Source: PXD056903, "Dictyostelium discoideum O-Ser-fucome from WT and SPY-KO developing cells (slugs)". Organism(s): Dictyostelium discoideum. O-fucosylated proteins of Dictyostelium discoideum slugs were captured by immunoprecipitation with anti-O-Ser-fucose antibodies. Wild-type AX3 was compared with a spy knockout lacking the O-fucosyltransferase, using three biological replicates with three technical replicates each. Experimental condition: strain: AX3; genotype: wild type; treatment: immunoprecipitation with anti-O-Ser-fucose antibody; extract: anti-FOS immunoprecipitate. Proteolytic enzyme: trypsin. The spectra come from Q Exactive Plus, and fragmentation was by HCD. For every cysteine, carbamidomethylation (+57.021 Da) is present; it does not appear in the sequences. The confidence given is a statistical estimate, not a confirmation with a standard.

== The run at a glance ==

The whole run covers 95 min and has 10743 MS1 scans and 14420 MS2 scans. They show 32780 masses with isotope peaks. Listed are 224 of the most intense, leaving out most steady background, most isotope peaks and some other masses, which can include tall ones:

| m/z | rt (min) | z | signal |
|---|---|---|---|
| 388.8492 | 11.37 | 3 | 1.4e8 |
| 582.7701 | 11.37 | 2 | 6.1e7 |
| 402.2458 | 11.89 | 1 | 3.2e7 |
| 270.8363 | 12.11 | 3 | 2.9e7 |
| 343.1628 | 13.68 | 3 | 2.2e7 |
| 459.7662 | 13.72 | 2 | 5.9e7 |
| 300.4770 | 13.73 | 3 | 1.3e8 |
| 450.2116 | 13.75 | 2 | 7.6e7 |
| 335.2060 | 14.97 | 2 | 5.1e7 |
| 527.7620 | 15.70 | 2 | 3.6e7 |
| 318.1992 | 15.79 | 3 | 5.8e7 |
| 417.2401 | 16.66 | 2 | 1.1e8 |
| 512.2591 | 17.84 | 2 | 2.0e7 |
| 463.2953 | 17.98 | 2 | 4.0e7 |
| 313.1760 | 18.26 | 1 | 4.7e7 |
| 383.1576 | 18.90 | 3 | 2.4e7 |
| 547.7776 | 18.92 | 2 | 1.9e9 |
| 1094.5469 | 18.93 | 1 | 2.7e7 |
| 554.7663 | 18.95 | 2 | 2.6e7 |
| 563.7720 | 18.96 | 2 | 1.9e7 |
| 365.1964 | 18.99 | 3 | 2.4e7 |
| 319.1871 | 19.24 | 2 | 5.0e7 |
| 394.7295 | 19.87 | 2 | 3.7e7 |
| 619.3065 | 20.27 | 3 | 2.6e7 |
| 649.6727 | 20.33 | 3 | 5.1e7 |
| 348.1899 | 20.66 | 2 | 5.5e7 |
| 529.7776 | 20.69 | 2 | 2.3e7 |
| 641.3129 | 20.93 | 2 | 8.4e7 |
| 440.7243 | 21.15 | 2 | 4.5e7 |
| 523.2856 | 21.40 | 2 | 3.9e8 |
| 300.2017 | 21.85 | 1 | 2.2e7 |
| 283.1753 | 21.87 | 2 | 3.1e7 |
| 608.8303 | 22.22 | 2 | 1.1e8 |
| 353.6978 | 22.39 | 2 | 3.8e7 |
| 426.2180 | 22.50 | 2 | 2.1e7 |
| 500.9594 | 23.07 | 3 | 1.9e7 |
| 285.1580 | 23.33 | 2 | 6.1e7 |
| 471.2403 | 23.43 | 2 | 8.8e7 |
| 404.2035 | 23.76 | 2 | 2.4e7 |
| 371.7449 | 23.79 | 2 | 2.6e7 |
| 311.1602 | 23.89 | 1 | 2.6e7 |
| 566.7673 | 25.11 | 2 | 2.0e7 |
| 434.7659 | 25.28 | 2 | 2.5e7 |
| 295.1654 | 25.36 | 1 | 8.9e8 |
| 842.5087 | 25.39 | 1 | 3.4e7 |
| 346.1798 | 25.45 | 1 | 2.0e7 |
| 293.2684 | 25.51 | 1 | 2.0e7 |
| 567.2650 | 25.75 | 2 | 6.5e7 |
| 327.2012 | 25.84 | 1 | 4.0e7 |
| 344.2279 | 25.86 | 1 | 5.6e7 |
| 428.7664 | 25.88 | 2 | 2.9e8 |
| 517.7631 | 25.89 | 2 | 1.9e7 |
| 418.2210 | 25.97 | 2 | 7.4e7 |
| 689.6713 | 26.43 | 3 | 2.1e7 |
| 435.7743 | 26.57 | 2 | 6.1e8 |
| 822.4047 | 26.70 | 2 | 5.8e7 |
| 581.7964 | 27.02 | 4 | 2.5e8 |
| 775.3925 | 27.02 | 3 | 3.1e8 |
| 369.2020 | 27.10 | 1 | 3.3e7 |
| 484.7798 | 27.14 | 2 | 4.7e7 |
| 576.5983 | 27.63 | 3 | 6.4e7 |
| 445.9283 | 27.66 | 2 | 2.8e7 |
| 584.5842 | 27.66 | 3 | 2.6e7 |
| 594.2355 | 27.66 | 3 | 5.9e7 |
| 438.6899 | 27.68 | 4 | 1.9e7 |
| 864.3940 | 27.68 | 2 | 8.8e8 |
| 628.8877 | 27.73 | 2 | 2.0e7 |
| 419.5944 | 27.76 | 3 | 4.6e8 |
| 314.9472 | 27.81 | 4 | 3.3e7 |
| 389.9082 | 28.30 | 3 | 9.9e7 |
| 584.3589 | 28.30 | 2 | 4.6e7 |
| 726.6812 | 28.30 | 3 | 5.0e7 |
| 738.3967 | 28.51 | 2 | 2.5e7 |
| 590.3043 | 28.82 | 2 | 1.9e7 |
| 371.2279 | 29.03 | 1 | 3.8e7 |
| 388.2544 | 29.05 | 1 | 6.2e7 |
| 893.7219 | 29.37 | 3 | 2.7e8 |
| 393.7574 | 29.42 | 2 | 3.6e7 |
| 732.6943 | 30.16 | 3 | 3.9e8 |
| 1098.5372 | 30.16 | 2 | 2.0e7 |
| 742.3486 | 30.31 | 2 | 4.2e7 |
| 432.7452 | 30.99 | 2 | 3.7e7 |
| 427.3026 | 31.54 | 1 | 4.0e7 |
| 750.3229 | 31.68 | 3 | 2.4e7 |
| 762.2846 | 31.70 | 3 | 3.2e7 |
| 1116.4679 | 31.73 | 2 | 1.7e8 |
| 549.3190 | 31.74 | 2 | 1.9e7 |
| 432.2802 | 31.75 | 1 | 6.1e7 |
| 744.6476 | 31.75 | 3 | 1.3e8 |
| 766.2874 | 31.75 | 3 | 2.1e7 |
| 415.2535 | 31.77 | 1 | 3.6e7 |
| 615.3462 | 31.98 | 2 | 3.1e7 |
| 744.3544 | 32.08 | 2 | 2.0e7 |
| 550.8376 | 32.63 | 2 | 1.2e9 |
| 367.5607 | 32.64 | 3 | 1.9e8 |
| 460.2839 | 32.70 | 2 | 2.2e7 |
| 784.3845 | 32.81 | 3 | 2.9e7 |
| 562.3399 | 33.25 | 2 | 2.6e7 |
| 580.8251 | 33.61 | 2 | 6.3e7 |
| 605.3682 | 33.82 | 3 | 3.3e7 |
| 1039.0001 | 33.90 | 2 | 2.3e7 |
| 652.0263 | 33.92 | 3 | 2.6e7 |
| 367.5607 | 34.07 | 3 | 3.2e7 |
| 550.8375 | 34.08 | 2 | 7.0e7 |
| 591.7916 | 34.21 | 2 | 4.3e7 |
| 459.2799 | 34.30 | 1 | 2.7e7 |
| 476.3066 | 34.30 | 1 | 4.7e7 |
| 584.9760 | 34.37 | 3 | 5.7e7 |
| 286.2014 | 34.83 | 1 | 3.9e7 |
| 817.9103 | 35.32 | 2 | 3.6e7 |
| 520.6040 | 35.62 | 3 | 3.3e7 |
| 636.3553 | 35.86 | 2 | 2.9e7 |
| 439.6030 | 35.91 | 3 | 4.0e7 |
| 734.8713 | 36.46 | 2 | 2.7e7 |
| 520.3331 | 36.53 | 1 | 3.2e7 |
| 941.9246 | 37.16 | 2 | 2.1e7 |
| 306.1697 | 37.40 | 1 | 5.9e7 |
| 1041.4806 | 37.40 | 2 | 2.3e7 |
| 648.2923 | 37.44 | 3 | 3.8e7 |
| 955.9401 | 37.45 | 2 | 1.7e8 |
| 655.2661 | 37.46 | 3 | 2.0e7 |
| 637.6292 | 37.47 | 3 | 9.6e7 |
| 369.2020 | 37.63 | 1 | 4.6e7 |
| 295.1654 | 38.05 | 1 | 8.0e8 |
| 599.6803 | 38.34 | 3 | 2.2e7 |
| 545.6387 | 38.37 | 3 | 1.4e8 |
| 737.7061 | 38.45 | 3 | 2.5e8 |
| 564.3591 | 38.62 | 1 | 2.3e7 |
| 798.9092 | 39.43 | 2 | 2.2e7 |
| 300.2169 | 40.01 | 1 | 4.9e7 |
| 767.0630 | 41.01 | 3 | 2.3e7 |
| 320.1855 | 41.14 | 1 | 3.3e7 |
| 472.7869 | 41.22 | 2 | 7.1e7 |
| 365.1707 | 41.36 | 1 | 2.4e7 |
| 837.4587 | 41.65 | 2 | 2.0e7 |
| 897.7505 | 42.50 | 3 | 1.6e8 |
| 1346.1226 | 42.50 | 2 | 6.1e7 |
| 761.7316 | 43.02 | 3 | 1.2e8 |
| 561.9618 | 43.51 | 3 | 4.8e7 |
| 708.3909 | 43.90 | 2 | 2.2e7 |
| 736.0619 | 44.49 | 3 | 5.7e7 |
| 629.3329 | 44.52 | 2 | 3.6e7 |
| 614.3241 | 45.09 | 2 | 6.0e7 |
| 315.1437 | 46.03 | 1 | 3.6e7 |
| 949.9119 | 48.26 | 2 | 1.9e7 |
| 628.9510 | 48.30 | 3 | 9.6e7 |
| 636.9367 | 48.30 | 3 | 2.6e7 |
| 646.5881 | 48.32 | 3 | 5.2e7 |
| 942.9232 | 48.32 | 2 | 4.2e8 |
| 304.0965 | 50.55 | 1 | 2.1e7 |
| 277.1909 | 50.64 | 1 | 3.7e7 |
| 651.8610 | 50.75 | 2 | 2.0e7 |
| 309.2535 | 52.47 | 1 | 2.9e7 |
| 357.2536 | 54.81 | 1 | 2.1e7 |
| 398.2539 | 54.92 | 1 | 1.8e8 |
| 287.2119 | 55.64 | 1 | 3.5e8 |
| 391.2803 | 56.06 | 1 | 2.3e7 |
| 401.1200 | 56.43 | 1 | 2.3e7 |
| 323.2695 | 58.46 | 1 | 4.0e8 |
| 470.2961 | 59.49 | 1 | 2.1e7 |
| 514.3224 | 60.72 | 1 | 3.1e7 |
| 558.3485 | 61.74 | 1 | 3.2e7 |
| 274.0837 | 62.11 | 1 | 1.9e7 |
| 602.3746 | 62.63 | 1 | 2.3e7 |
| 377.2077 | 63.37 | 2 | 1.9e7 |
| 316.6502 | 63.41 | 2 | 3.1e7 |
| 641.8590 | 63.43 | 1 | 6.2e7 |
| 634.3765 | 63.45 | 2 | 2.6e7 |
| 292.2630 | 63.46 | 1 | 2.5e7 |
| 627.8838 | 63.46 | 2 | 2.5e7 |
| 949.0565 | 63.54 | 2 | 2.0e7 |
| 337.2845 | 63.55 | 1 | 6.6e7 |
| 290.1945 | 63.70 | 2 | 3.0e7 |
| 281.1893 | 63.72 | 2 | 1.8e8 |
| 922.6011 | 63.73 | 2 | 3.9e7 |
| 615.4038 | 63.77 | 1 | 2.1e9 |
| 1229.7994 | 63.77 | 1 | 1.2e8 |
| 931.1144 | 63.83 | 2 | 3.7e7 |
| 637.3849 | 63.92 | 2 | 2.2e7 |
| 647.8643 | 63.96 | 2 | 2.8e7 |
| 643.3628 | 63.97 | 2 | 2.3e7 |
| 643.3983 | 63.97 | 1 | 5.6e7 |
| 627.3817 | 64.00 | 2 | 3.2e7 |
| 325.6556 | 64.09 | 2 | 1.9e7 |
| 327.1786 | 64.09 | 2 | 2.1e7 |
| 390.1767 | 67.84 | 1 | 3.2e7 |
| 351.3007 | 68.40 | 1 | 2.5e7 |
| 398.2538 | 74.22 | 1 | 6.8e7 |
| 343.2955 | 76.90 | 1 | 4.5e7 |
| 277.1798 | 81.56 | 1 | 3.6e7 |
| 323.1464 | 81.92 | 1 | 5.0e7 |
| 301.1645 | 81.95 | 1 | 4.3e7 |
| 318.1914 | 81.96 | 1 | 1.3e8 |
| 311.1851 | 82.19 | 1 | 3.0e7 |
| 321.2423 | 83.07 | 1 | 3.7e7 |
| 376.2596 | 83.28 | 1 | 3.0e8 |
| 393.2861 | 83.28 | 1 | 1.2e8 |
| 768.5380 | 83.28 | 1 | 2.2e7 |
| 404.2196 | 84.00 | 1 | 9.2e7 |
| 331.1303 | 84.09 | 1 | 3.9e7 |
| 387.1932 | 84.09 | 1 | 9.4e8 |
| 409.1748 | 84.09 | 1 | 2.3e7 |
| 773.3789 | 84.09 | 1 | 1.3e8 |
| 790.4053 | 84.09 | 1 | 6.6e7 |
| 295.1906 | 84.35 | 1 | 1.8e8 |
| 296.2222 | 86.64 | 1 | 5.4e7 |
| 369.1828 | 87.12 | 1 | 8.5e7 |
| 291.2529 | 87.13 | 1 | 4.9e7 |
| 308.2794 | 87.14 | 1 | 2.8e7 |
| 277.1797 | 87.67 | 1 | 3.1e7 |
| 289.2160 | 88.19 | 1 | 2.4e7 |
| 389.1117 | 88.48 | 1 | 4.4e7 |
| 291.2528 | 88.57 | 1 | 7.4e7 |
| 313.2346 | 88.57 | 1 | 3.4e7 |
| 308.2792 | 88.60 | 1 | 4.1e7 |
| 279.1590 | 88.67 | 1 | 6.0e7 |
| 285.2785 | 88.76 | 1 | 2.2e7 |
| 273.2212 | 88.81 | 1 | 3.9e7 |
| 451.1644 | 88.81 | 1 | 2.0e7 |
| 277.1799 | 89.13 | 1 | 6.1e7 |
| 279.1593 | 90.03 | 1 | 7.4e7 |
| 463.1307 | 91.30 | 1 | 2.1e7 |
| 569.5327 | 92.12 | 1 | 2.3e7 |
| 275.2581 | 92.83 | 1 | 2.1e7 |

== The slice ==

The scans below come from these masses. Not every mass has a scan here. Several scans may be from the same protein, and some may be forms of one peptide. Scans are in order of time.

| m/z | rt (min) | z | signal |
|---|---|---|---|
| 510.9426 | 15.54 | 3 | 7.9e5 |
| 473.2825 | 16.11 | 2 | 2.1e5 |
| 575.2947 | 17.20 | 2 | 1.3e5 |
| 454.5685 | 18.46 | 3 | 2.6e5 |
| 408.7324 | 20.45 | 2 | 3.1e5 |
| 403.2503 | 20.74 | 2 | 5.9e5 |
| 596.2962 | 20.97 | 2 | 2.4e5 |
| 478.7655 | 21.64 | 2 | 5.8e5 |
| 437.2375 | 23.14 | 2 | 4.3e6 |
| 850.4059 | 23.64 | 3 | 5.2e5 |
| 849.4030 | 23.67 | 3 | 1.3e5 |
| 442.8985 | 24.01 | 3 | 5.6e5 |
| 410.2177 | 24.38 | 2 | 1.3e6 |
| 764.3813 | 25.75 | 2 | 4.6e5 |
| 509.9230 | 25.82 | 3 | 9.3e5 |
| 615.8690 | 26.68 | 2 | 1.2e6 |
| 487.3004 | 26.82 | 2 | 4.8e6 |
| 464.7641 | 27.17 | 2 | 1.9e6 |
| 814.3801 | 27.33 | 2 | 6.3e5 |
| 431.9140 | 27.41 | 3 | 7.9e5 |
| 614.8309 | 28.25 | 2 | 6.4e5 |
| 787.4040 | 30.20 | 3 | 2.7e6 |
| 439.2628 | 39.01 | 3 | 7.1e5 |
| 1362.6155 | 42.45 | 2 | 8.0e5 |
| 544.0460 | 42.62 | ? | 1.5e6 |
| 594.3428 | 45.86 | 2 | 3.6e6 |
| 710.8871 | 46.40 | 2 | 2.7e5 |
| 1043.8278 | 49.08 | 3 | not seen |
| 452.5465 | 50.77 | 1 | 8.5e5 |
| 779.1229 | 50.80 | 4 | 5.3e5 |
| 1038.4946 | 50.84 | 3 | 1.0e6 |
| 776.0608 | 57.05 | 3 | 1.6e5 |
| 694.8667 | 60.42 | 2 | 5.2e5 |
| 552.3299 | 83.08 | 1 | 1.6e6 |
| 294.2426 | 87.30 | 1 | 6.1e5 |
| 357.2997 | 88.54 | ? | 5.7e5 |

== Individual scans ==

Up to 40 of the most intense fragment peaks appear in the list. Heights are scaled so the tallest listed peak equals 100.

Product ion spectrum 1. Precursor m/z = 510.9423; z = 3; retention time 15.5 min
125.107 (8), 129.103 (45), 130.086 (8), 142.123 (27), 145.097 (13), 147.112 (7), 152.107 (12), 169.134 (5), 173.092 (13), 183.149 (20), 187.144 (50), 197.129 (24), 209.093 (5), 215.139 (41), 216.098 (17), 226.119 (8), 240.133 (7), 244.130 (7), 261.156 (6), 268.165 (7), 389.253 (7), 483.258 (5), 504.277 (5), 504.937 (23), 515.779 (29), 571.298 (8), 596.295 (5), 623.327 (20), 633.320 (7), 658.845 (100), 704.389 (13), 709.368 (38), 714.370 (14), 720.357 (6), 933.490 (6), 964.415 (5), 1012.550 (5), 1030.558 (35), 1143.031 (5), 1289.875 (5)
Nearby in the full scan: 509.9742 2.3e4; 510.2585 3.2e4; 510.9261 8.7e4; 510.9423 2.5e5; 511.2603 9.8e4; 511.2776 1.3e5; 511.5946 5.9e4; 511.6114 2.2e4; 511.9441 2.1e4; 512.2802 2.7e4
Putative peptide: LTASQPTQTVDKNK (99%)
Peak annotations:
| m/z | ion |
|---|---|
| 129.103 | y1-H2O |
| 130.086 | y1-NH3 |
| 145.097 | internal TA-CO |
| 147.112 | y1 |
| 173.092 | internal TA |
| 187.144 | a2 |
| 197.129 | b2-H2O |
| 215.139 | b2 |
| 216.098 | internal SQ |
| 226.119 | internal QP |
| 244.130 | y2-NH3 |
| 261.156 | y2 |
| 268.165 | b3-H2O |
| 389.253 | y3 |
| 483.258 | b5-H2O |
| 504.277 | y4 |
| 504.937 | precursor-H2O^3 |
| 515.779 | y9^2 |
| 571.298 | y10-NH3^2 |
| 623.327 | y11^2 |
| 658.845 | y12^2 |
| 704.389 | y6 |
| 709.368 | y13^2 |
| 933.490 | y8 |
| 1012.550 | y9-H2O |
| 1030.558 | y9 |

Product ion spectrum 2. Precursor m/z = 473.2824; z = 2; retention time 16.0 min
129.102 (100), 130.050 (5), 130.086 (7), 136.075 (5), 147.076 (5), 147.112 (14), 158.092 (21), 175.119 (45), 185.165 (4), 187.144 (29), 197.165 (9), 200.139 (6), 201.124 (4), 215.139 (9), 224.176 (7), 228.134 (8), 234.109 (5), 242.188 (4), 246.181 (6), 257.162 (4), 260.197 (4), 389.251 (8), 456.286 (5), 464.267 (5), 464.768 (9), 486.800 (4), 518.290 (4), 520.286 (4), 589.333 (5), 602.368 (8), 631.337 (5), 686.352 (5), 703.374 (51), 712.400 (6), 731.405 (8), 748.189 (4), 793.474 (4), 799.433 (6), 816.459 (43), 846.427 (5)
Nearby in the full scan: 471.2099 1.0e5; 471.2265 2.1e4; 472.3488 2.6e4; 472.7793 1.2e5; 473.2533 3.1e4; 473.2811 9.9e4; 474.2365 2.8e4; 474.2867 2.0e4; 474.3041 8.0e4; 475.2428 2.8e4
Putative peptide: KLNAETLR at M+1 (99%)
Peak annotations:
| m/z | ion |
|---|---|
| 158.092 | y1-NH3 |
| 175.119 | y1 |
| 187.144 | internal TL-CO |
| 200.139 | internal LN-CO |
| 215.139 | internal TL |
| 224.176 | b2-H2O |
| 228.134 | internal LN |
| 242.188 | b2 |
| 389.251 | y3 |
| 464.267 | precursor-NH3^2 |
| 464.768 | precursor-NH3^2 13C |
| 518.290 | y4 |
| 589.333 | y5 |
| 686.352 | y6-NH3 |
| 703.374 | y6 |
| 799.433 | y7-NH3 |
| 816.459 | y7 |

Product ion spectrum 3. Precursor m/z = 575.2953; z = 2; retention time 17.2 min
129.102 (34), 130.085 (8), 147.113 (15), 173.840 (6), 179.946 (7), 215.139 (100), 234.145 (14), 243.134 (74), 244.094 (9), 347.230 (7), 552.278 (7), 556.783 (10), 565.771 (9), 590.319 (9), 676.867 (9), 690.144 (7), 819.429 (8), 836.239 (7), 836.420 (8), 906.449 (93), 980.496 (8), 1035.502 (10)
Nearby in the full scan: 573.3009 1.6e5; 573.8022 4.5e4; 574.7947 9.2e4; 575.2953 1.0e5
Putative peptide: LESTQDQLSK at M+1 (99%)
Peak annotations:
| m/z | ion |
|---|---|
| 129.102 | y1-H2O |
| 130.085 | y1-NH3 |
| 147.113 | y1 |
| 215.139 | a2 |
| 234.145 | y2 |
| 243.134 | b2 |
| 244.094 | internal QD |
| 347.230 | y3 |
| 590.319 | y5 |
| 819.429 | y7 |
| 906.449 | y8 |
| 1035.502 | y9 |

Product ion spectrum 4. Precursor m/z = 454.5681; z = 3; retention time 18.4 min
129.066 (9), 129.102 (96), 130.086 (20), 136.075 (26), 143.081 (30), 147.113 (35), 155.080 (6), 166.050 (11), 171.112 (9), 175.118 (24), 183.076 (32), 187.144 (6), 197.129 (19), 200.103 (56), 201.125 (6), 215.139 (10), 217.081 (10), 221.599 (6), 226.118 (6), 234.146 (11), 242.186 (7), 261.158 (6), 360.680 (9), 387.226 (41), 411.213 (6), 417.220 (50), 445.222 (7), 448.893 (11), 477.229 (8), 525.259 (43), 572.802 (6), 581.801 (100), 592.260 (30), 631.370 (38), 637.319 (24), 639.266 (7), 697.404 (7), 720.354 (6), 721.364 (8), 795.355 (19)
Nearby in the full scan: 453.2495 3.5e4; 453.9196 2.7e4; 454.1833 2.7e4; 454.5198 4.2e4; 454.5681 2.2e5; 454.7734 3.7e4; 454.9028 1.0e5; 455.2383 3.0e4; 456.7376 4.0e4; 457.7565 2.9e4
Putative peptide: AQITDLKDENSK (99%)
Peak annotations:
| m/z | ion |
|---|---|
| 129.102 | y1-H2O |
| 130.086 | y1-NH3 |
| 147.113 | y1 |
| 183.076 | b2-NH3 |
| 187.144 | internal IT-CO |
| 197.129 | internal IT-H2O |
| 200.103 | b2 |
| 215.139 | internal IT |
| 217.081 | internal TD |
| 234.146 | y2 |
| 242.186 | internal LK |
| 360.680 | y6^2 |
| 417.220 | y7^2 |
| 448.893 | precursor-NH3^3 |
| 477.229 | y4 |
| 525.259 | y9^2 |
| 572.802 | y10-H2O^2 |
| 581.801 | y10^2 |
| 592.260 | y5 |
| 637.319 | y11-NH3^2 |
| 720.354 | y6 |

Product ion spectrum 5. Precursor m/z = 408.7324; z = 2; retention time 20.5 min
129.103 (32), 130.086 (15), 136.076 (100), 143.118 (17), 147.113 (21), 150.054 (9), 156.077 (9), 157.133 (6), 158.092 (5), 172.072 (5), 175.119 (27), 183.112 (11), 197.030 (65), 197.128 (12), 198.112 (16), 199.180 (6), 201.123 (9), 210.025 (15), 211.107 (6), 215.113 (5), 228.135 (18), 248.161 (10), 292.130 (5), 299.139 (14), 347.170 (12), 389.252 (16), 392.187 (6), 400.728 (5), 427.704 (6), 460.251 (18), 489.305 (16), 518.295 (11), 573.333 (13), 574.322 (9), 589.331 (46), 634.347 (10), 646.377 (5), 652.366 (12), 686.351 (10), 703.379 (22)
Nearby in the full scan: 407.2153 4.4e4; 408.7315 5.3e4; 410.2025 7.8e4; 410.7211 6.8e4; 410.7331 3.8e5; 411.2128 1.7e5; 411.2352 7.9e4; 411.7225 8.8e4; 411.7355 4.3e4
Putative peptide: LNAETLR (90%)
Peak annotations:
| m/z | ion |
|---|---|
| 158.092 | y1-NH3 |
| 175.119 | y1 |
| 211.107 | b2-NH3 |
| 228.135 | b2 |
| 389.252 | y3 |
| 518.295 | y4 |
| 589.331 | y5 |
| 686.351 | y6-NH3 |
| 703.379 | y6 |

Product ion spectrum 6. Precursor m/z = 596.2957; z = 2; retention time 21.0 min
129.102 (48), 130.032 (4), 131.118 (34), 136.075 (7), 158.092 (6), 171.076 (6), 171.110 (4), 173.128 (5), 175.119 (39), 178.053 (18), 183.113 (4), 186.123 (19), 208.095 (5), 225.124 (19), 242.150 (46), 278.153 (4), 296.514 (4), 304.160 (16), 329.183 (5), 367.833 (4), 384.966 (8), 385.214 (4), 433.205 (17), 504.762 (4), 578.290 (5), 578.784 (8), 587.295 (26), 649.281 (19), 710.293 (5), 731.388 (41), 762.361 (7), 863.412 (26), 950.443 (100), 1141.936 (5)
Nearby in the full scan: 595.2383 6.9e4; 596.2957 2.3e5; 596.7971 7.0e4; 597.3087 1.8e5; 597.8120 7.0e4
Putative peptide: LQSTLTDEER (99%)
Peak annotations:
| m/z | ion |
|---|---|
| 158.092 | y1-NH3 |
| 175.119 | y1 |
| 225.124 | b2-NH3 |
| 242.150 | b2 |
| 304.160 | y2 |
| 329.183 | b3 |
| 433.205 | y3 |
| 587.295 | precursor-H2O^2 |
| 649.281 | y5 |
| 762.361 | y6 |
| 863.412 | y7 |
| 950.443 | y8 |

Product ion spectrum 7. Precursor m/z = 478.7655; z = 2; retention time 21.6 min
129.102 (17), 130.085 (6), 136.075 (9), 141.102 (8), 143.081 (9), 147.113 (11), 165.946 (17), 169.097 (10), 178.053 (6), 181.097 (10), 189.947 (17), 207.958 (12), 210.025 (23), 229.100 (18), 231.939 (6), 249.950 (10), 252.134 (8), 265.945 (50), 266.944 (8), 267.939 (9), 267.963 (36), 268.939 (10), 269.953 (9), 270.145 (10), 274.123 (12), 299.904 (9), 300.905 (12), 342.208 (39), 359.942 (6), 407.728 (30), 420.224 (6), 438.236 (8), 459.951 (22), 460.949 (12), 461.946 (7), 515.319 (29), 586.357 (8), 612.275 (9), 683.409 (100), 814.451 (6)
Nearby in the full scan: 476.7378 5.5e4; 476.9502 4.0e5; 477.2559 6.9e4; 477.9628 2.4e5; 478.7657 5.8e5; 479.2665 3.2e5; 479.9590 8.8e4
Putative peptide: AAMPAPTAVK (99%)
Peak annotations:
| m/z | ion |
|---|---|
| 129.102 | y1-H2O |
| 130.085 | y1-NH3 |
| 143.081 | b2 |
| 147.113 | y1 |
| 252.134 | internal APT-H2O |
| 270.145 | internal APT |
| 274.123 | b3 |
| 342.208 | y7^2 |
| 407.728 | y8^2 |
| 438.236 | internal PAPTA |
| 515.319 | y5 |
| 586.357 | y6 |
| 683.409 | y7 |
| 814.451 | y8 |

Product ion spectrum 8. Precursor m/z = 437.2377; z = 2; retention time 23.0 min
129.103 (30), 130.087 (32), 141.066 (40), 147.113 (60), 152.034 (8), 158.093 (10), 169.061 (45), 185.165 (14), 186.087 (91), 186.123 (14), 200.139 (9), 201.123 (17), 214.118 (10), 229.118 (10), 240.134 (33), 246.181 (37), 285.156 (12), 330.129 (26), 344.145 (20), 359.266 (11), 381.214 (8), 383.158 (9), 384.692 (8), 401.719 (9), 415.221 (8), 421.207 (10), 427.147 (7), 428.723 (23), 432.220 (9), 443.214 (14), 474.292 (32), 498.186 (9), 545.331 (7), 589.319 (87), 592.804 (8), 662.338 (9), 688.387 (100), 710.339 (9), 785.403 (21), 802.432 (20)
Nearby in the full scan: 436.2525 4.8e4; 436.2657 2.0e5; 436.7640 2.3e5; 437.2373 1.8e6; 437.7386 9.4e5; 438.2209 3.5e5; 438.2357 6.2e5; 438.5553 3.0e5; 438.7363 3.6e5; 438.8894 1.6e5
Putative peptide: ANVDDIVK (99%)
Peak annotations:
| m/z | ion |
|---|---|
| 129.103 | y1-H2O |
| 130.087 | y1-NH3 |
| 147.113 | y1 |
| 158.093 | a2 |
| 169.061 | b2-NH3 |
| 186.087 | b2 |
| 186.123 | internal NV-CO |
| 201.123 | internal DI-CO |
| 214.118 | internal NV |
| 229.118 | internal DI |
| 246.181 | y2 |
| 285.156 | b3 |
| 330.129 | internal VDD |
| 344.145 | internal DDI |
| 359.266 | y3 |
| 383.158 | b4-NH3 |
| 401.719 | y7^2 |
| 428.723 | precursor-NH3^2 |
| 443.214 | internal VDDI |
| 474.292 | y4 |
| 498.186 | b5-NH3 |
| 589.319 | y5 |
| 688.387 | y6 |
| 710.339 | b7-NH3 |
| 785.403 | y7-NH3 |
| 802.432 | y7 |

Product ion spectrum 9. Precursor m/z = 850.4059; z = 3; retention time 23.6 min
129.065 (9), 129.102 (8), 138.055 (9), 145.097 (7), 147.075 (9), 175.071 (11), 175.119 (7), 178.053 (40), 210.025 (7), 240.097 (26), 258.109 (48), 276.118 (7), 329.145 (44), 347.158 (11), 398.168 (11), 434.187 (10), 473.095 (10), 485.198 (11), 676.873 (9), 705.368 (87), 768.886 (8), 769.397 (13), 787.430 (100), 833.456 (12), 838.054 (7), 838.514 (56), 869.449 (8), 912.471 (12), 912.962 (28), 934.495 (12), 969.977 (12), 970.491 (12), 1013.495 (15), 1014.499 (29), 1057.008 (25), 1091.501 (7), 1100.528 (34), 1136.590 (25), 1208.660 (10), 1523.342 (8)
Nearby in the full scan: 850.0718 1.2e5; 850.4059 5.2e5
Putative peptide: SSTASSSDSSLNNTATTTKPTQFGR at M+3 (99%)
Peak annotations:
| m/z | ion |
|---|---|
| 147.075 | a2 |
| 175.071 | b2 |
| 175.119 | y1 |
| 258.109 | b3-H2O |
| 276.118 | b3 |
| 329.145 | b4-H2O |
| 347.158 | b4 |
| 434.187 | b5 |
| 705.368 | y6 |
| 768.886 | y14^2 |
| 833.456 | y7 |
| 912.471 | y17^2 |
| 934.495 | y8 |
| 969.977 | y18^2 |
| 1013.495 | y19^2 |
| 1057.008 | y20^2 |
| 1091.501 | y21-H2O^2 |
| 1100.528 | y21^2 |
| 1136.590 | y10 |

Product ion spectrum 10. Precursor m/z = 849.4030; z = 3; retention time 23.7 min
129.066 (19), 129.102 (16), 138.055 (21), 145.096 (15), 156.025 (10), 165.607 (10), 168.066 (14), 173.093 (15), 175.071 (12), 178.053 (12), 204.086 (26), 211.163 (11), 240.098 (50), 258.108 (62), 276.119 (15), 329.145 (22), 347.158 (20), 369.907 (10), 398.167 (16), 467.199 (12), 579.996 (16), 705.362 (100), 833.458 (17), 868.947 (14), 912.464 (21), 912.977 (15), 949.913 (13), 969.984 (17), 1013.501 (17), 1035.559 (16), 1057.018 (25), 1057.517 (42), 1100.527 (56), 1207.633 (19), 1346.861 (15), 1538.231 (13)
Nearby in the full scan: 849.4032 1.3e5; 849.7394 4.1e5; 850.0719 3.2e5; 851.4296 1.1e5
Putative peptide: SSTASSSDSSLNNTATTTKPTQFGR (99%)
Peak annotations:
| m/z | ion |
|---|---|
| 145.096 | internal TA-CO |
| 173.093 | internal TA |
| 175.071 | b2 |
| 258.108 | b3-H2O |
| 276.119 | b3 |
| 329.145 | b4-H2O |
| 347.158 | b4 |
| 705.362 | y6 |
| 833.458 | y7 |
| 868.947 | y16^2 |
| 912.464 | y17^2 |
| 969.984 | y18^2 |
| 1013.501 | y19^2 |
| 1035.559 | y9 |
| 1057.018 | y20^2 |
| 1057.517 | y20^2 13C |
| 1100.527 | y21^2 |
| 1207.633 | y11 |

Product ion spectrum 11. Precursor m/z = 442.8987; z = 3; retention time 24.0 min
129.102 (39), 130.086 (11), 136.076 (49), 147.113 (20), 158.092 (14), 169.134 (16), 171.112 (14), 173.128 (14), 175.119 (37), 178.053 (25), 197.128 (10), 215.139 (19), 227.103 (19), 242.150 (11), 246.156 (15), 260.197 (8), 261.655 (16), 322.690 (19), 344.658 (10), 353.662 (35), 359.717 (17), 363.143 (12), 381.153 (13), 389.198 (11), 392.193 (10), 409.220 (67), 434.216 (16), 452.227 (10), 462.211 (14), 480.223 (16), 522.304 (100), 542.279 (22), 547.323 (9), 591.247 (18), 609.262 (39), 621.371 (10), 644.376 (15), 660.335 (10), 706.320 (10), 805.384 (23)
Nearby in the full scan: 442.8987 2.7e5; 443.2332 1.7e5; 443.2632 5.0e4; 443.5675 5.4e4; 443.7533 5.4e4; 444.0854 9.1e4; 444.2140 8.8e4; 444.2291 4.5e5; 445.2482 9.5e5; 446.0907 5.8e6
Putative peptide: EGHGVEPVIYAR (99%)
Peak annotations:
| m/z | ion |
|---|---|
| 136.076 | imm Y |
| 158.092 | y1-NH3 |
| 169.134 | internal PV-CO |
| 175.119 | y1 |
| 197.128 | internal PV |
| 227.103 | internal EP |
| 246.156 | y2 |
| 261.655 | y4^2 |
| 344.658 | b7-H2O^2 |
| 353.662 | b7^2 |
| 359.717 | y6^2 |
| 363.143 | b4-H2O |
| 381.153 | b4 |
| 392.193 | y3-NH3 |
| 409.220 | y3 |
| 452.227 | a5 |
| 462.211 | b5-H2O |
| 480.223 | b5 |
| 522.304 | y4 |
| 591.247 | b6-H2O |
| 609.262 | b6 |
| 621.371 | y5 |
| 706.320 | b7 |
| 805.384 | b8 |

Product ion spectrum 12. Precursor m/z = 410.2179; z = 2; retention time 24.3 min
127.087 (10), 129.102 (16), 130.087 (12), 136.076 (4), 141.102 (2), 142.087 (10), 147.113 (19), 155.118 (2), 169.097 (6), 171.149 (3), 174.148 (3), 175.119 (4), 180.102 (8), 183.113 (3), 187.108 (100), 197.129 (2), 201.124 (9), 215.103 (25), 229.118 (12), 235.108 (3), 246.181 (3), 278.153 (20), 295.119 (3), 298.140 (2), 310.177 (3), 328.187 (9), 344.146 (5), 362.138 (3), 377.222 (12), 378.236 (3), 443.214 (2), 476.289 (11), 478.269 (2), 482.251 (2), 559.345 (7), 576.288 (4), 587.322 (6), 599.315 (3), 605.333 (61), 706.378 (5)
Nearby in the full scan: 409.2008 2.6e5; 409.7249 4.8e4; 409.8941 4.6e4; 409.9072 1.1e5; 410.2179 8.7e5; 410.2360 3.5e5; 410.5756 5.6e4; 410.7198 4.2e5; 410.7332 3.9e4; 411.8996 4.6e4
Putative peptide: DVEVVMK (99%)
Peak annotations:
| m/z | ion |
|---|---|
| 129.102 | y1-H2O |
| 130.087 | y1-NH3 |
| 147.113 | y1 |
| 187.108 | a2 |
| 201.124 | internal VE-CO |
| 215.103 | b2 |
| 229.118 | internal VE |
| 278.153 | y2 |
| 310.177 | internal VEV-H2O |
| 328.187 | internal VEV |
| 344.146 | b3 |
| 377.222 | y3 |
| 443.214 | b4 |
| 476.289 | y4 |
| 587.322 | y5-H2O |
| 605.333 | y5 |

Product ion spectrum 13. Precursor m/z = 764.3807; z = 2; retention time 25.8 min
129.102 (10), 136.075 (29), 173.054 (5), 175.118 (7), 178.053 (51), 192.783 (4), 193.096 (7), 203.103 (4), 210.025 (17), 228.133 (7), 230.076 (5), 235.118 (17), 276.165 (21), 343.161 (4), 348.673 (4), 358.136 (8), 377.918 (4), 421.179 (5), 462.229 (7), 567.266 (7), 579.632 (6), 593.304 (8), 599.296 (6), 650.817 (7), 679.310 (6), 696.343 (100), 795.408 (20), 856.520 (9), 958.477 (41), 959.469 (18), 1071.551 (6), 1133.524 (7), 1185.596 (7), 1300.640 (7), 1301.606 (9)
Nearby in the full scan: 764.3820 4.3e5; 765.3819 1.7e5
Putative peptide: GAVDGGIYVPHGETR (99%)
Peak annotations:
| m/z | ion |
|---|---|
| 136.075 | imm Y |
| 173.054 | internal DG |
| 175.118 | y1 |
| 228.133 | b3 |
| 230.076 | internal DGG |
| 235.118 | internal PH |
| 276.165 | y2 |
| 343.161 | b4 |
| 421.179 | internal PHGE |
| 462.229 | y4 |
| 593.304 | y11^2 |
| 599.296 | y5 |
| 650.817 | y12^2 |
| 679.310 | y6-NH3 |
| 696.343 | y6 |
| 795.408 | y7 |
| 958.477 | y8 |
| 1071.551 | y9 |
| 1185.596 | y11 |
| 1300.640 | y12 |

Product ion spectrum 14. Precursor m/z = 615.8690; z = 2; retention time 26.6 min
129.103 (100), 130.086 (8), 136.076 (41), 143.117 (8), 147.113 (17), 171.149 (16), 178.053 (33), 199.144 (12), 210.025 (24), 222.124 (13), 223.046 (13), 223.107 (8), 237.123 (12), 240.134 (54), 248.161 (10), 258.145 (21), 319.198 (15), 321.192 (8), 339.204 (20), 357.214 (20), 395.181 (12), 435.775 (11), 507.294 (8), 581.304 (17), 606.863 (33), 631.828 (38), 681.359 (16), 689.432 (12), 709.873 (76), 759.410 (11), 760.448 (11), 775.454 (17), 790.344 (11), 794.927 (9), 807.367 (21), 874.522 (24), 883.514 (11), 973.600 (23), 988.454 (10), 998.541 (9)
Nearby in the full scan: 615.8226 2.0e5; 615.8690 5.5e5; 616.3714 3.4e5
Putative peptide: EKVVETLIATK (99%)
Peak annotations:
| m/z | ion |
|---|---|
| 129.103 | y1-H2O |
| 130.086 | y1-NH3 |
| 147.113 | y1 |
| 240.134 | b2-H2O |
| 248.161 | y2 |
| 258.145 | b2 |
| 319.198 | y3 |
| 339.204 | b3-H2O |
| 357.214 | b3 |
| 606.863 | precursor-H2O^2 |
| 775.454 | y7 |
| 874.522 | y8 |
| 973.600 | y9 |

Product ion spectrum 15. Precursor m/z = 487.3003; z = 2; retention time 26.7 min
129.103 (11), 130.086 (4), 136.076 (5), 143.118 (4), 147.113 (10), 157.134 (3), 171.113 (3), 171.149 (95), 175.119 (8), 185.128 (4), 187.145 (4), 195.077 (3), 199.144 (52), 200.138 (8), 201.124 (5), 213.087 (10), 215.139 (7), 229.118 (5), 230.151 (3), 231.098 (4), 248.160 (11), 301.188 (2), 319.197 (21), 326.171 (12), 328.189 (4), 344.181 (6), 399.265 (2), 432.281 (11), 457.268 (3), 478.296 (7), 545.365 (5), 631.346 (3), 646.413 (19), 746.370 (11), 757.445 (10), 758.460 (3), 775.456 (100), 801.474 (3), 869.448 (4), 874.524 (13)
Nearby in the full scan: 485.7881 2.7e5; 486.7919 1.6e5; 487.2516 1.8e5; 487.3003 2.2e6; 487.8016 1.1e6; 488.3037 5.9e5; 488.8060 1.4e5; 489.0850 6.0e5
Relative to scan 14, the neutral mass is about 257.14 Da lighter. The peaks in common include that scan's y1, y2, y3, y7 and y8.
Putative peptide: VVETLIATK (99%)
Peak annotations:
| m/z | ion |
|---|---|
| 129.103 | y1-H2O |
| 130.086 | y1-NH3 |
| 147.113 | y1 |
| 157.134 | internal IA-CO |
| 171.149 | a2 |
| 185.128 | internal IA |
| 187.145 | internal TL-CO |
| 199.144 | b2 |
| 201.124 | internal VE-CO |
| 213.087 | internal ET-H2O |
| 215.139 | internal TL |
| 229.118 | internal VE |
| 230.151 | y2-H2O |
| 231.098 | internal ET |
| 248.160 | y2 |
| 301.188 | y3-H2O |
| 319.197 | y3 |
| 326.171 | internal ETL-H2O |
| 328.189 | b3 |
| 344.181 | internal ETL |
| 432.281 | y4 |
| 457.268 | internal ETLI |
| 478.296 | precursor-H2O^2 |
| 545.365 | y5 |
| 646.413 | y6 |
| 757.445 | y7-H2O |
| 775.456 | y7 |
| 874.524 | y8 |

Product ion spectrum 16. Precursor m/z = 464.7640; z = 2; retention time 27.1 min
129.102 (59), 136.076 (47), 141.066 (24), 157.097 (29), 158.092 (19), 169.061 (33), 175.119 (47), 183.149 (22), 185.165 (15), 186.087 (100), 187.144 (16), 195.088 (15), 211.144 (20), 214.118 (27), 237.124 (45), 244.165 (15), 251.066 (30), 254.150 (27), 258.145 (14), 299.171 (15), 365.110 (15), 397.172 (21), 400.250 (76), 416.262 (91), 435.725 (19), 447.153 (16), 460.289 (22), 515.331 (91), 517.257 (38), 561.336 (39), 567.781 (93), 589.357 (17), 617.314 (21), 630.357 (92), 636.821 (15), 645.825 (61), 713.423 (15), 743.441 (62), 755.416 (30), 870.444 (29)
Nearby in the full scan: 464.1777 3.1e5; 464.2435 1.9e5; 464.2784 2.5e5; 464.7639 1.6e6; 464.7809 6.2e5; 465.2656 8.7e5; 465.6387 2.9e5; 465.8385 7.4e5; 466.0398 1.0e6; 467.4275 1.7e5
Putative peptide: ANLDVGLAR (99%)
Peak annotations:
| m/z | ion |
|---|---|
| 158.092 | a2 |
| 169.061 | b2-NH3 |
| 175.119 | y1 |
| 186.087 | b2 |
| 299.171 | b3 |
| 397.172 | b4-NH3 |
| 416.262 | y4 |
| 515.331 | y5 |
| 630.357 | y6 |
| 743.441 | y7 |

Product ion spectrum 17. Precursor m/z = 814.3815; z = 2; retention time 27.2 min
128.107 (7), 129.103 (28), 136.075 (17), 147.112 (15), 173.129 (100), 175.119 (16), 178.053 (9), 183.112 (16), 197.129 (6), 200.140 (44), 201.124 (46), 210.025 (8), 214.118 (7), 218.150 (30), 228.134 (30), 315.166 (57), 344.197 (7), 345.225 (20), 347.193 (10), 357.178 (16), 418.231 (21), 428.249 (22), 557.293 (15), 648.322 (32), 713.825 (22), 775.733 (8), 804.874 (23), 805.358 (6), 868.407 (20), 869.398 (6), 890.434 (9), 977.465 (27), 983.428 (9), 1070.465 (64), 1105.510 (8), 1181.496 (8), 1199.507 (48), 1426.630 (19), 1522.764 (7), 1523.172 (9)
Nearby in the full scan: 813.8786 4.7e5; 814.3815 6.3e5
Putative peptide: ITFCQSNQSSEGLR at M+1 (90%)
Peak annotations:
| m/z | ion |
|---|---|
| 175.119 | y1 |
| 197.129 | b2-H2O |
| 344.197 | b3-H2O |
| 345.225 | y3 |
| 648.322 | y6 |
| 804.874 | precursor-H2O^2 |
| 805.358 | precursor-NH3^2 |
| 890.434 | y8 |
| 977.465 | y9 |
| 1105.510 | y10 |

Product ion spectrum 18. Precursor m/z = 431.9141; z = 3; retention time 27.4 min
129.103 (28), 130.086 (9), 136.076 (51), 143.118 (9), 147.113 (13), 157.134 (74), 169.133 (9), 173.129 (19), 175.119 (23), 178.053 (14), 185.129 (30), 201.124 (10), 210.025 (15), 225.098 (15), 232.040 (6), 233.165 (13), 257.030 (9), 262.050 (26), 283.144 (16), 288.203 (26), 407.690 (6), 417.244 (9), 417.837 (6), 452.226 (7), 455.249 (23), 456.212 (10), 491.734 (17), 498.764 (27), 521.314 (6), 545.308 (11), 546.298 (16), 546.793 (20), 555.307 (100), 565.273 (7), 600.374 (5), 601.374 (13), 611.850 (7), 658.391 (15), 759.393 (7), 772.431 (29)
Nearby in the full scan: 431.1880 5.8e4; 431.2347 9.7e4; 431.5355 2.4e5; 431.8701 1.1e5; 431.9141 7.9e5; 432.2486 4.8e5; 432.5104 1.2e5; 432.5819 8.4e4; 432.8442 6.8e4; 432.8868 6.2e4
Putative peptide: ALLSHNLQEIR (99%)
Peak annotations:
| m/z | ion |
|---|---|
| 157.134 | a2 |
| 173.129 | internal LS-CO |
| 175.119 | y1 |
| 185.129 | b2 |
| 201.124 | internal LS |
| 225.098 | internal SH |
| 288.203 | y2 |
| 417.244 | y3 |
| 452.226 | internal LSHN |
| 455.249 | y7^2 |
| 498.764 | y8^2 |
| 545.308 | y4 |
| 546.298 | y9-H2O^2 |
| 546.793 | y9-NH3^2 |
| 555.307 | y9^2 |
| 611.850 | y10^2 |
| 658.391 | y5 |
| 772.431 | y6 |

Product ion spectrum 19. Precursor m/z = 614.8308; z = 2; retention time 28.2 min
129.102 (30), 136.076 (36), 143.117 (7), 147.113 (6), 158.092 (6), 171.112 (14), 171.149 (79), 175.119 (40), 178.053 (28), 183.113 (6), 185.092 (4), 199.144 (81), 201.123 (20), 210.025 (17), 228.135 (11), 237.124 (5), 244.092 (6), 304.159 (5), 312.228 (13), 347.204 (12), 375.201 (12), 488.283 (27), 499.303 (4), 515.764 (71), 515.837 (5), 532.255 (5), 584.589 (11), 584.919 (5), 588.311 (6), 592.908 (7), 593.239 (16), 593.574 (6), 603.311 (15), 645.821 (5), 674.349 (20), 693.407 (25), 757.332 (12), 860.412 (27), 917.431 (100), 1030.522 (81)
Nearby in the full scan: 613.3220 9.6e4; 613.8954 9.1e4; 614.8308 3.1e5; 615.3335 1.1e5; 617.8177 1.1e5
Putative peptide: VVIGGEADIAER (99%)
Peak annotations:
| m/z | ion |
|---|---|
| 143.117 | internal IG-CO |
| 158.092 | y1-NH3 |
| 171.112 | internal IG |
| 171.149 | a2 |
| 175.119 | y1 |
| 199.144 | b2 |
| 228.135 | internal IGG |
| 244.092 | internal GGE |
| 304.159 | y2 |
| 312.228 | b3 |
| 375.201 | y3 |
| 488.283 | y4 |
| 515.764 | y10^2 |
| 603.311 | y5 |
| 674.349 | y6 |
| 860.412 | y8 |
| 917.431 | y9 |
| 1030.522 | y10 |

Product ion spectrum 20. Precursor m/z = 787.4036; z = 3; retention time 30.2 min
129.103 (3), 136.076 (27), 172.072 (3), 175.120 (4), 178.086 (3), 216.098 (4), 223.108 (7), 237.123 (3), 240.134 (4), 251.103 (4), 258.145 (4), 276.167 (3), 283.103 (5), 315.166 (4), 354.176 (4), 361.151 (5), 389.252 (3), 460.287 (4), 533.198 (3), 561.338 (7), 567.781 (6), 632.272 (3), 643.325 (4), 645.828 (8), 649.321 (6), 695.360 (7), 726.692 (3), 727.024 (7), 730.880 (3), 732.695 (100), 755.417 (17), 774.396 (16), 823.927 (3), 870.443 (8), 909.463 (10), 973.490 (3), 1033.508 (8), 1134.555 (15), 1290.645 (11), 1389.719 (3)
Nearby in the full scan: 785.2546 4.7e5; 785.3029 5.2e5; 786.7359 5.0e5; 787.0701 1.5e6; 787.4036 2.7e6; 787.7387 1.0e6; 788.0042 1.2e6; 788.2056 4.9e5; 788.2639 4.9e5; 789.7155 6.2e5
Putative peptide: KNVEDQVDSEQVTEKVVGDLK at M+1 (30%); else KNVEDQVDSEQ[Deamidated]VTEKVVGDLK (15%)
Peak annotations for the first candidate:
| m/z | ion |
|---|---|
| 129.103 | y1-H2O |

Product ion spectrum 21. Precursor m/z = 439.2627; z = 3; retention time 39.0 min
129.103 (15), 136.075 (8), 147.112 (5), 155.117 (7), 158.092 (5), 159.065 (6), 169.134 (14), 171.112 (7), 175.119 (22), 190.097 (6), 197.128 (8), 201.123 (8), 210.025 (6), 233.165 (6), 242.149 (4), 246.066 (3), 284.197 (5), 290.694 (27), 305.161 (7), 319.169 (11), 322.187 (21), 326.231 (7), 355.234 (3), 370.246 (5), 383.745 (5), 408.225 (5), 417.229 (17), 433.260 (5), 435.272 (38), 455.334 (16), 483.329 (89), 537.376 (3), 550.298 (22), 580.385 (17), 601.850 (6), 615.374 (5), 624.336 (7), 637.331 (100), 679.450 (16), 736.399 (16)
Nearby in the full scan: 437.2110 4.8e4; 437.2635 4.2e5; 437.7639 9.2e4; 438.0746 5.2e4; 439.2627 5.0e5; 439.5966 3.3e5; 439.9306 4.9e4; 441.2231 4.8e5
Putative peptide: KLGLAPVSDIFR (99%)
Peak annotations:
| m/z | ion |
|---|---|
| 158.092 | y1-NH3 |
| 169.134 | internal PV-CO |
| 171.112 | internal LG |
| 175.119 | y1 |
| 197.128 | internal PV |
| 233.165 | b5-H2O^2 |
| 242.149 | internal GLA |
| 284.197 | internal LGL |
| 290.694 | b6^2 |
| 305.161 | y2-NH3 |
| 319.169 | y5^2 |
| 322.187 | y2 |
| 355.234 | internal LGLA |
| 383.745 | b8^2 |
| 408.225 | y7-H2O^2 |
| 417.229 | y7^2 |
| 433.260 | precursor-H2O^3 |
| 435.272 | y3 |
| 455.334 | a5 |
| 483.329 | b5 |
| 550.298 | y4 |
| 580.385 | b6 |
| 637.331 | y5 |
| 679.450 | b7 |
| 736.399 | y6 |

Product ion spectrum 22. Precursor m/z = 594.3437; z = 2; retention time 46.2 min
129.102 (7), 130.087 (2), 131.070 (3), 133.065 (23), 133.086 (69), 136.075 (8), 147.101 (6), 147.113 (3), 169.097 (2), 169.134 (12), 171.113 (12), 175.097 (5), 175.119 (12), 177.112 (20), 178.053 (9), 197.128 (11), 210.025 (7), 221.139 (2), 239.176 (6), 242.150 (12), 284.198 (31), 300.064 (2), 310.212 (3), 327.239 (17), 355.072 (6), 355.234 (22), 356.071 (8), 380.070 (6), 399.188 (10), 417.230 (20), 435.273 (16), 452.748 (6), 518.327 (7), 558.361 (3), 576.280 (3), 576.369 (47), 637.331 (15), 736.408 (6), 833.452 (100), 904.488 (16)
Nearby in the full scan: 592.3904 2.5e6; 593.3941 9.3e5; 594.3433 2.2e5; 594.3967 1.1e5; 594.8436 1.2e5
Compared with scan 21, this peptide measures about 128.09 Da lighter. The peaks in common include scan 21's y1, y3, y5 and y7^2. Moved by the same mass: that scan's b5 to 355.234 (b4 here).
Putative peptide: LGLAPVSDIFR (99%)
Peak annotations:
| m/z | ion |
|---|---|
| 169.097 | internal AP |
| 169.134 | internal PV-CO |
| 171.113 | b2 |
| 175.119 | y1 |
| 197.128 | internal PV |
| 242.150 | internal GLA |
| 284.198 | b3 |
| 327.239 | a4 |
| 355.234 | b4 |
| 399.188 | internal PVSD |
| 417.230 | y7^2 |
| 435.273 | y3 |
| 452.748 | y8^2 |
| 637.331 | y5 |
| 833.452 | y7 |
| 904.488 | y8 |

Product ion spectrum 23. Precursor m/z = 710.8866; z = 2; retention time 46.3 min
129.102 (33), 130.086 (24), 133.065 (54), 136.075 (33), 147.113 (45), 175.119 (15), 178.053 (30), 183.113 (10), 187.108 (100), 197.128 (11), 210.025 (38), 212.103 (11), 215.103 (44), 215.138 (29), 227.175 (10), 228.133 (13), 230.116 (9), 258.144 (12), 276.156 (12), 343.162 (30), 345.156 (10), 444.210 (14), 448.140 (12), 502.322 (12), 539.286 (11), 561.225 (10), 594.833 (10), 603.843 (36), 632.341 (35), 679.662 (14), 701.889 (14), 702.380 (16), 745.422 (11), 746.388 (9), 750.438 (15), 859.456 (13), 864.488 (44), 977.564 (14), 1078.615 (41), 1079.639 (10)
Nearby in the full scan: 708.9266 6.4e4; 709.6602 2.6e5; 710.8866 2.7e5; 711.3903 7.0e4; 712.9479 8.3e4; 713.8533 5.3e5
Putative peptide: DVQTLNFTLLEK (99%)
Peak annotations:
| m/z | ion |
|---|---|
| 129.102 | y1-H2O |
| 130.086 | y1-NH3 |
| 147.113 | y1 |
| 187.108 | a2 |
| 197.128 | internal TL-H2O |
| 212.103 | internal QT-H2O |
| 215.103 | b2 |
| 215.138 | internal TL |
| 227.175 | internal LL |
| 228.133 | internal VQ |
| 230.116 | internal QT |
| 258.144 | y2-H2O |
| 276.156 | y2 |
| 343.162 | b3 |
| 444.210 | b4 |
| 502.322 | y4 |
| 539.286 | b5-H2O |
| 594.833 | y10-H2O^2 |
| 603.843 | y10^2 |
| 701.889 | precursor-H2O^2 |
| 702.380 | precursor-NH3^2 |
| 750.438 | y6 |
| 864.488 | y7 |
| 977.564 | y8 |
| 1078.615 | y9 |

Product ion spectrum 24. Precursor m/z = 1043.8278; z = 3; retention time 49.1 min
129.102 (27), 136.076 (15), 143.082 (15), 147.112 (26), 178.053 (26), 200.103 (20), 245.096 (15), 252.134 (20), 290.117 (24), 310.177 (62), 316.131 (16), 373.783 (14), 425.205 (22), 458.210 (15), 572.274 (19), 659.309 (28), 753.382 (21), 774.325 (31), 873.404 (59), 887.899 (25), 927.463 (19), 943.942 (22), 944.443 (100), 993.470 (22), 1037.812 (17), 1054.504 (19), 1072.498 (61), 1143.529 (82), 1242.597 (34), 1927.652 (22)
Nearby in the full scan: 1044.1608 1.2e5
Putative peptide: AAM[Oxidation]PAPTAVKESEESEEIVAQAVDSFDYK at M+1 (99%)
Peak annotations:
| m/z | ion |
|---|---|
| 129.102 | y1-H2O |
| 136.076 | imm Y |
| 143.082 | b2 |
| 147.112 | y1 |
| 200.103 | internal AQ |
| 245.096 | internal M[Oxidation]P |
| 290.117 | b3 |
| 310.177 | y2 |
| 316.131 | internal AM[Oxidation]P |
| 425.205 | y3 |
| 458.210 | b5 |
| 572.274 | y4 |
| 659.309 | y5 |
| 774.325 | y6 |
| 873.404 | y7 |
| 943.942 | b18^2 |
| 944.443 | y8 |
| 993.470 | b19^2 |
| 1037.812 | precursor-NH3^3 |
| 1054.504 | y9-H2O |
| 1072.498 | y9 |
| 1143.529 | y10 |
| 1242.597 | y11 |

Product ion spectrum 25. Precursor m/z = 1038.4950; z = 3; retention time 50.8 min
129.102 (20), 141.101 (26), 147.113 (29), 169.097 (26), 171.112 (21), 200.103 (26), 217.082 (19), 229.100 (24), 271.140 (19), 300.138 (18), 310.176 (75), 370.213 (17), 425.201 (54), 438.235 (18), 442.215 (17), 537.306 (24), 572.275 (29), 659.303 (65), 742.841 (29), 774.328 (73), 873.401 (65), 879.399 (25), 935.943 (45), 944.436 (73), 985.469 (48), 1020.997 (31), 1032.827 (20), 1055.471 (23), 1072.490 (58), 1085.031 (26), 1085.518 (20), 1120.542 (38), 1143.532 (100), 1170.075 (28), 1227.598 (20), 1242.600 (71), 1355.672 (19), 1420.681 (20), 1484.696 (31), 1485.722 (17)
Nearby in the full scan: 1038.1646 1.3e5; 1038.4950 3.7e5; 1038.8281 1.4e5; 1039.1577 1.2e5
Putative peptide: AAMPAPTAVKESEESEEIVAQAVDSFDYK at M+1 (99%)
Peak annotations:
| m/z | ion |
|---|---|
| 129.102 | y1-H2O |
| 141.101 | internal PA-CO |
| 147.113 | y1 |
| 169.097 | internal PA |
| 171.112 | internal AV |
| 200.103 | internal AQ |
| 217.082 | internal ES |
| 229.100 | internal MP |
| 271.140 | internal AQA |
| 300.138 | internal AMP |
| 310.176 | y2 |
| 425.201 | y3 |
| 438.235 | internal PAPTA |
| 442.215 | b5 |
| 537.306 | internal PAPTAV |
| 572.275 | y4 |
| 659.303 | y5 |
| 774.328 | y6 |
| 873.401 | y7 |
| 879.399 | b17^2 |
| 935.943 | b18^2 |
| 944.436 | y8 |
| 985.469 | b19^2 |
| 1020.997 | b20^2 |
| 1055.471 | y9-NH3 |
| 1072.490 | y9 |
| 1085.031 | b21^2 |
| 1120.542 | b22^2 |
| 1143.532 | y10 |
| 1170.075 | b23^2 |
| 1227.598 | b24^2 |
| 1242.600 | y11 |
| 1355.672 | y12 |
| 1485.722 | y27^2 |

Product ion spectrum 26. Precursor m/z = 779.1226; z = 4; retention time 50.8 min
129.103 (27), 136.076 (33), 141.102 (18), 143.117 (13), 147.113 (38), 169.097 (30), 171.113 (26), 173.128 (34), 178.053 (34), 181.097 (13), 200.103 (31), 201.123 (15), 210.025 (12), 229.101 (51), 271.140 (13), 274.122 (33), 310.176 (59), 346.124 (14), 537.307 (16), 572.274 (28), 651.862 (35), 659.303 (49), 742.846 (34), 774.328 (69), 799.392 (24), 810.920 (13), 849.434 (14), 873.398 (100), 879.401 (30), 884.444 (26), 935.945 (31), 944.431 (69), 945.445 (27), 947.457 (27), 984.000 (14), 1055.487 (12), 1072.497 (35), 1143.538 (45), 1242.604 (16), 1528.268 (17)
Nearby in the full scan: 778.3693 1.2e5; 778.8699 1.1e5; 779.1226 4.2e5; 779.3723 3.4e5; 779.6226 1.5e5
Putative peptide: AAMPAPTAVKESEESEEIVAQAVDSFDYK at M+1 (90%)
Peak annotations:
| m/z | ion |
|---|---|
| 129.103 | y1-H2O |
| 136.076 | imm Y |
| 141.102 | internal PA-CO |
| 143.117 | internal AV-CO |
| 147.113 | y1 |
| 169.097 | internal PA |
| 171.113 | internal AV |
| 200.103 | internal AQ |
| 229.101 | internal MP |
| 271.140 | internal AQA |
| 274.122 | b3 |
| 310.176 | y2 |
| 346.124 | internal ESE |
| 537.307 | internal PAPTAV |
| 572.274 | y4 |
| 659.303 | y5 |
| 774.328 | y6 |
| 873.398 | y7 |
| 879.401 | b17^2 |
| 935.945 | b18^2 |
| 944.431 | y8 |
| 1072.497 | y9 |
| 1143.538 | y10 |
| 1242.604 | y11 |

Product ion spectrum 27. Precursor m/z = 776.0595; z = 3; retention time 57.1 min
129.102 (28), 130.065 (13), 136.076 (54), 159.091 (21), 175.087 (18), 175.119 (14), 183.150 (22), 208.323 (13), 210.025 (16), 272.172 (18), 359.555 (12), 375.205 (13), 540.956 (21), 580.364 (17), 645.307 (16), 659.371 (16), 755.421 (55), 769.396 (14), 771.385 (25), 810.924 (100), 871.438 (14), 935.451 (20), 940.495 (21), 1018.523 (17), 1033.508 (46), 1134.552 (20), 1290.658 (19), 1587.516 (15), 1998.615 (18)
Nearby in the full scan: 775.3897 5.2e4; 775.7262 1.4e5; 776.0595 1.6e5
Putative peptide: unassigned

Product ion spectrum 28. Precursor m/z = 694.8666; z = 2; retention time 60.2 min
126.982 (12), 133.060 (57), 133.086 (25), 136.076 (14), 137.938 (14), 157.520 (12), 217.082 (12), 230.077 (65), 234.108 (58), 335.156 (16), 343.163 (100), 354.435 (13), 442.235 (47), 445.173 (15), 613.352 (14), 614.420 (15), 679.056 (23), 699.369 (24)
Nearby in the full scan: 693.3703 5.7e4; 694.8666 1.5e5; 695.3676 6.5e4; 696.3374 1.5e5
Putative peptide: NDLVSAVLELTTN (99%)
Peak annotations:
| m/z | ion |
|---|---|
| 133.060 | y1 |
| 217.082 | y2-NH3 |
| 230.077 | b2 |
| 234.108 | y2 |
| 335.156 | y3 |
| 343.163 | b3 |
| 442.235 | b4 |
| 699.369 | b7 |

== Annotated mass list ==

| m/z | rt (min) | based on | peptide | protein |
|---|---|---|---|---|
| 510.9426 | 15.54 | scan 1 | LTASQPTQTVDKNK | rab1A |
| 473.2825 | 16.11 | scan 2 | KLNAETLR at M+1 | rpl5 |
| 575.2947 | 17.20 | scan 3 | LESTQDQLSK at M+1 | Uncharacterized protein (Q555G2) |
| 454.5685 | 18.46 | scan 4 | AQITDLKDENSK | Uncharacterized protein (Q555G2) |
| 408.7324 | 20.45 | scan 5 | LNAETLR | rpl5 |
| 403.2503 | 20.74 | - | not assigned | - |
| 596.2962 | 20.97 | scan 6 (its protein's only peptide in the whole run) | LQSTLTDEER | sti1 (rests on one peptide) |
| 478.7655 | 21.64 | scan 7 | AAMPAPTAVK | nacA |
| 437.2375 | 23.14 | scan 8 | ANVDDIVK | nacA |
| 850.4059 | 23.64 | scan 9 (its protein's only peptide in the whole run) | SSTASSSDSSLNNTATTTKPTQFGR at M+3 | gxcS (rests on one peptide) |
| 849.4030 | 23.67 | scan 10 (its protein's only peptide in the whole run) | SSTASSSDSSLNNTATTTKPTQFGR | gxcS (rests on one peptide) |
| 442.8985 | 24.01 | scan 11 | EGHGVEPVIYAR | Ribosomal protein/NADH dehydrogenase domain-containing protein (Q1ZXN5) |
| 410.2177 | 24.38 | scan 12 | DVEVVMK | nacA |
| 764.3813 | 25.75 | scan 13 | GAVDGGIYVPHGETR | rpl5 |
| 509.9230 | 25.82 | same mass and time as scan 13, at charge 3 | GAVDGGIYVPHGETR | rpl5 |
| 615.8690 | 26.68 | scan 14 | EKVVETLIATK | nacA |
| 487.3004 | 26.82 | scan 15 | VVETLIATK | nacA |
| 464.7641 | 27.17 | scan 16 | ANLDVGLAR | rpl5 |
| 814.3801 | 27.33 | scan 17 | ITFCQSNQSSEGLR at M+1 | Ribosomal protein/NADH dehydrogenase domain-containing protein (Q1ZXN5) |
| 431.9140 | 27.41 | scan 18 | ALLSHNLQEIR | Ribosomal protein/NADH dehydrogenase domain-containing protein (Q1ZXN5) |
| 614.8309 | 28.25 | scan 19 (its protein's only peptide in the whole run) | VVIGGEADIAER | comG (rests on one peptide) |
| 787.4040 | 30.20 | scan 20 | KNVEDQVDSEQVTEKVVGDLK at M+1 (only a guess) | Uncharacterized protein (Q555G2), if the peptide is right |
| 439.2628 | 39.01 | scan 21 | KLGLAPVSDIFR | nacA |
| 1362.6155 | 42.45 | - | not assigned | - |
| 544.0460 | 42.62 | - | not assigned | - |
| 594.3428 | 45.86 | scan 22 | LGLAPVSDIFR | nacA |
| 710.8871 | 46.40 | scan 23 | DVQTLNFTLLEK | Uncharacterized protein (Q555G2) |
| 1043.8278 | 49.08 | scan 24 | AAM[Oxidation]PAPTAVKESEESEEIVAQAVDSFDYK at M+1 | nacA |
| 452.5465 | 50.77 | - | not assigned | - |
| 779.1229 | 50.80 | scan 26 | AAMPAPTAVKESEESEEIVAQAVDSFDYK at M+1 | nacA |
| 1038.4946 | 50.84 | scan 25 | AAMPAPTAVKESEESEEIVAQAVDSFDYK at M+1 | nacA |
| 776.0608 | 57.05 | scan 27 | not assigned | - |
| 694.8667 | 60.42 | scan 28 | NDLVSAVLELTTN | nacA |
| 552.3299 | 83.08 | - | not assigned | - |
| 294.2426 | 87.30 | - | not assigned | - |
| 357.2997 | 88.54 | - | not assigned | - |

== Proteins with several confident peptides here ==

- Scans 2, 5, 13 and 16: 4 peptides of Large ribosomal subunit protein uL18 (rpl5, Q54XX3). These scans cover residues 144-152, 165-179 and 189-196 of its 292 residues.
- Scans 3, 4 and 23: 3 peptides of Uncharacterized protein (DDB_G0274893, Q555G2). These scans cover residues 43-54, 203-212 and 537-548 of its 915 residues. Scan 20 may belong here too.
- Scans 7, 8, 12, 14, 15, 21, 22, 24, 25, 26 and 28: 9 peptides of Nascent polypeptide-associated complex subunit alpha (nacA, Q54U07). These scans cover residues 22-33, 82-118, 124-130 and 137-160 of its 160 residues.
- Scans 11, 17 and 18: 3 peptides of Ribosomal protein/NADH dehydrogenase domain-containing protein (DDB_G0272476, Q1ZXN5). These scans cover residues 5-29 and 52-63 of its 124 residues.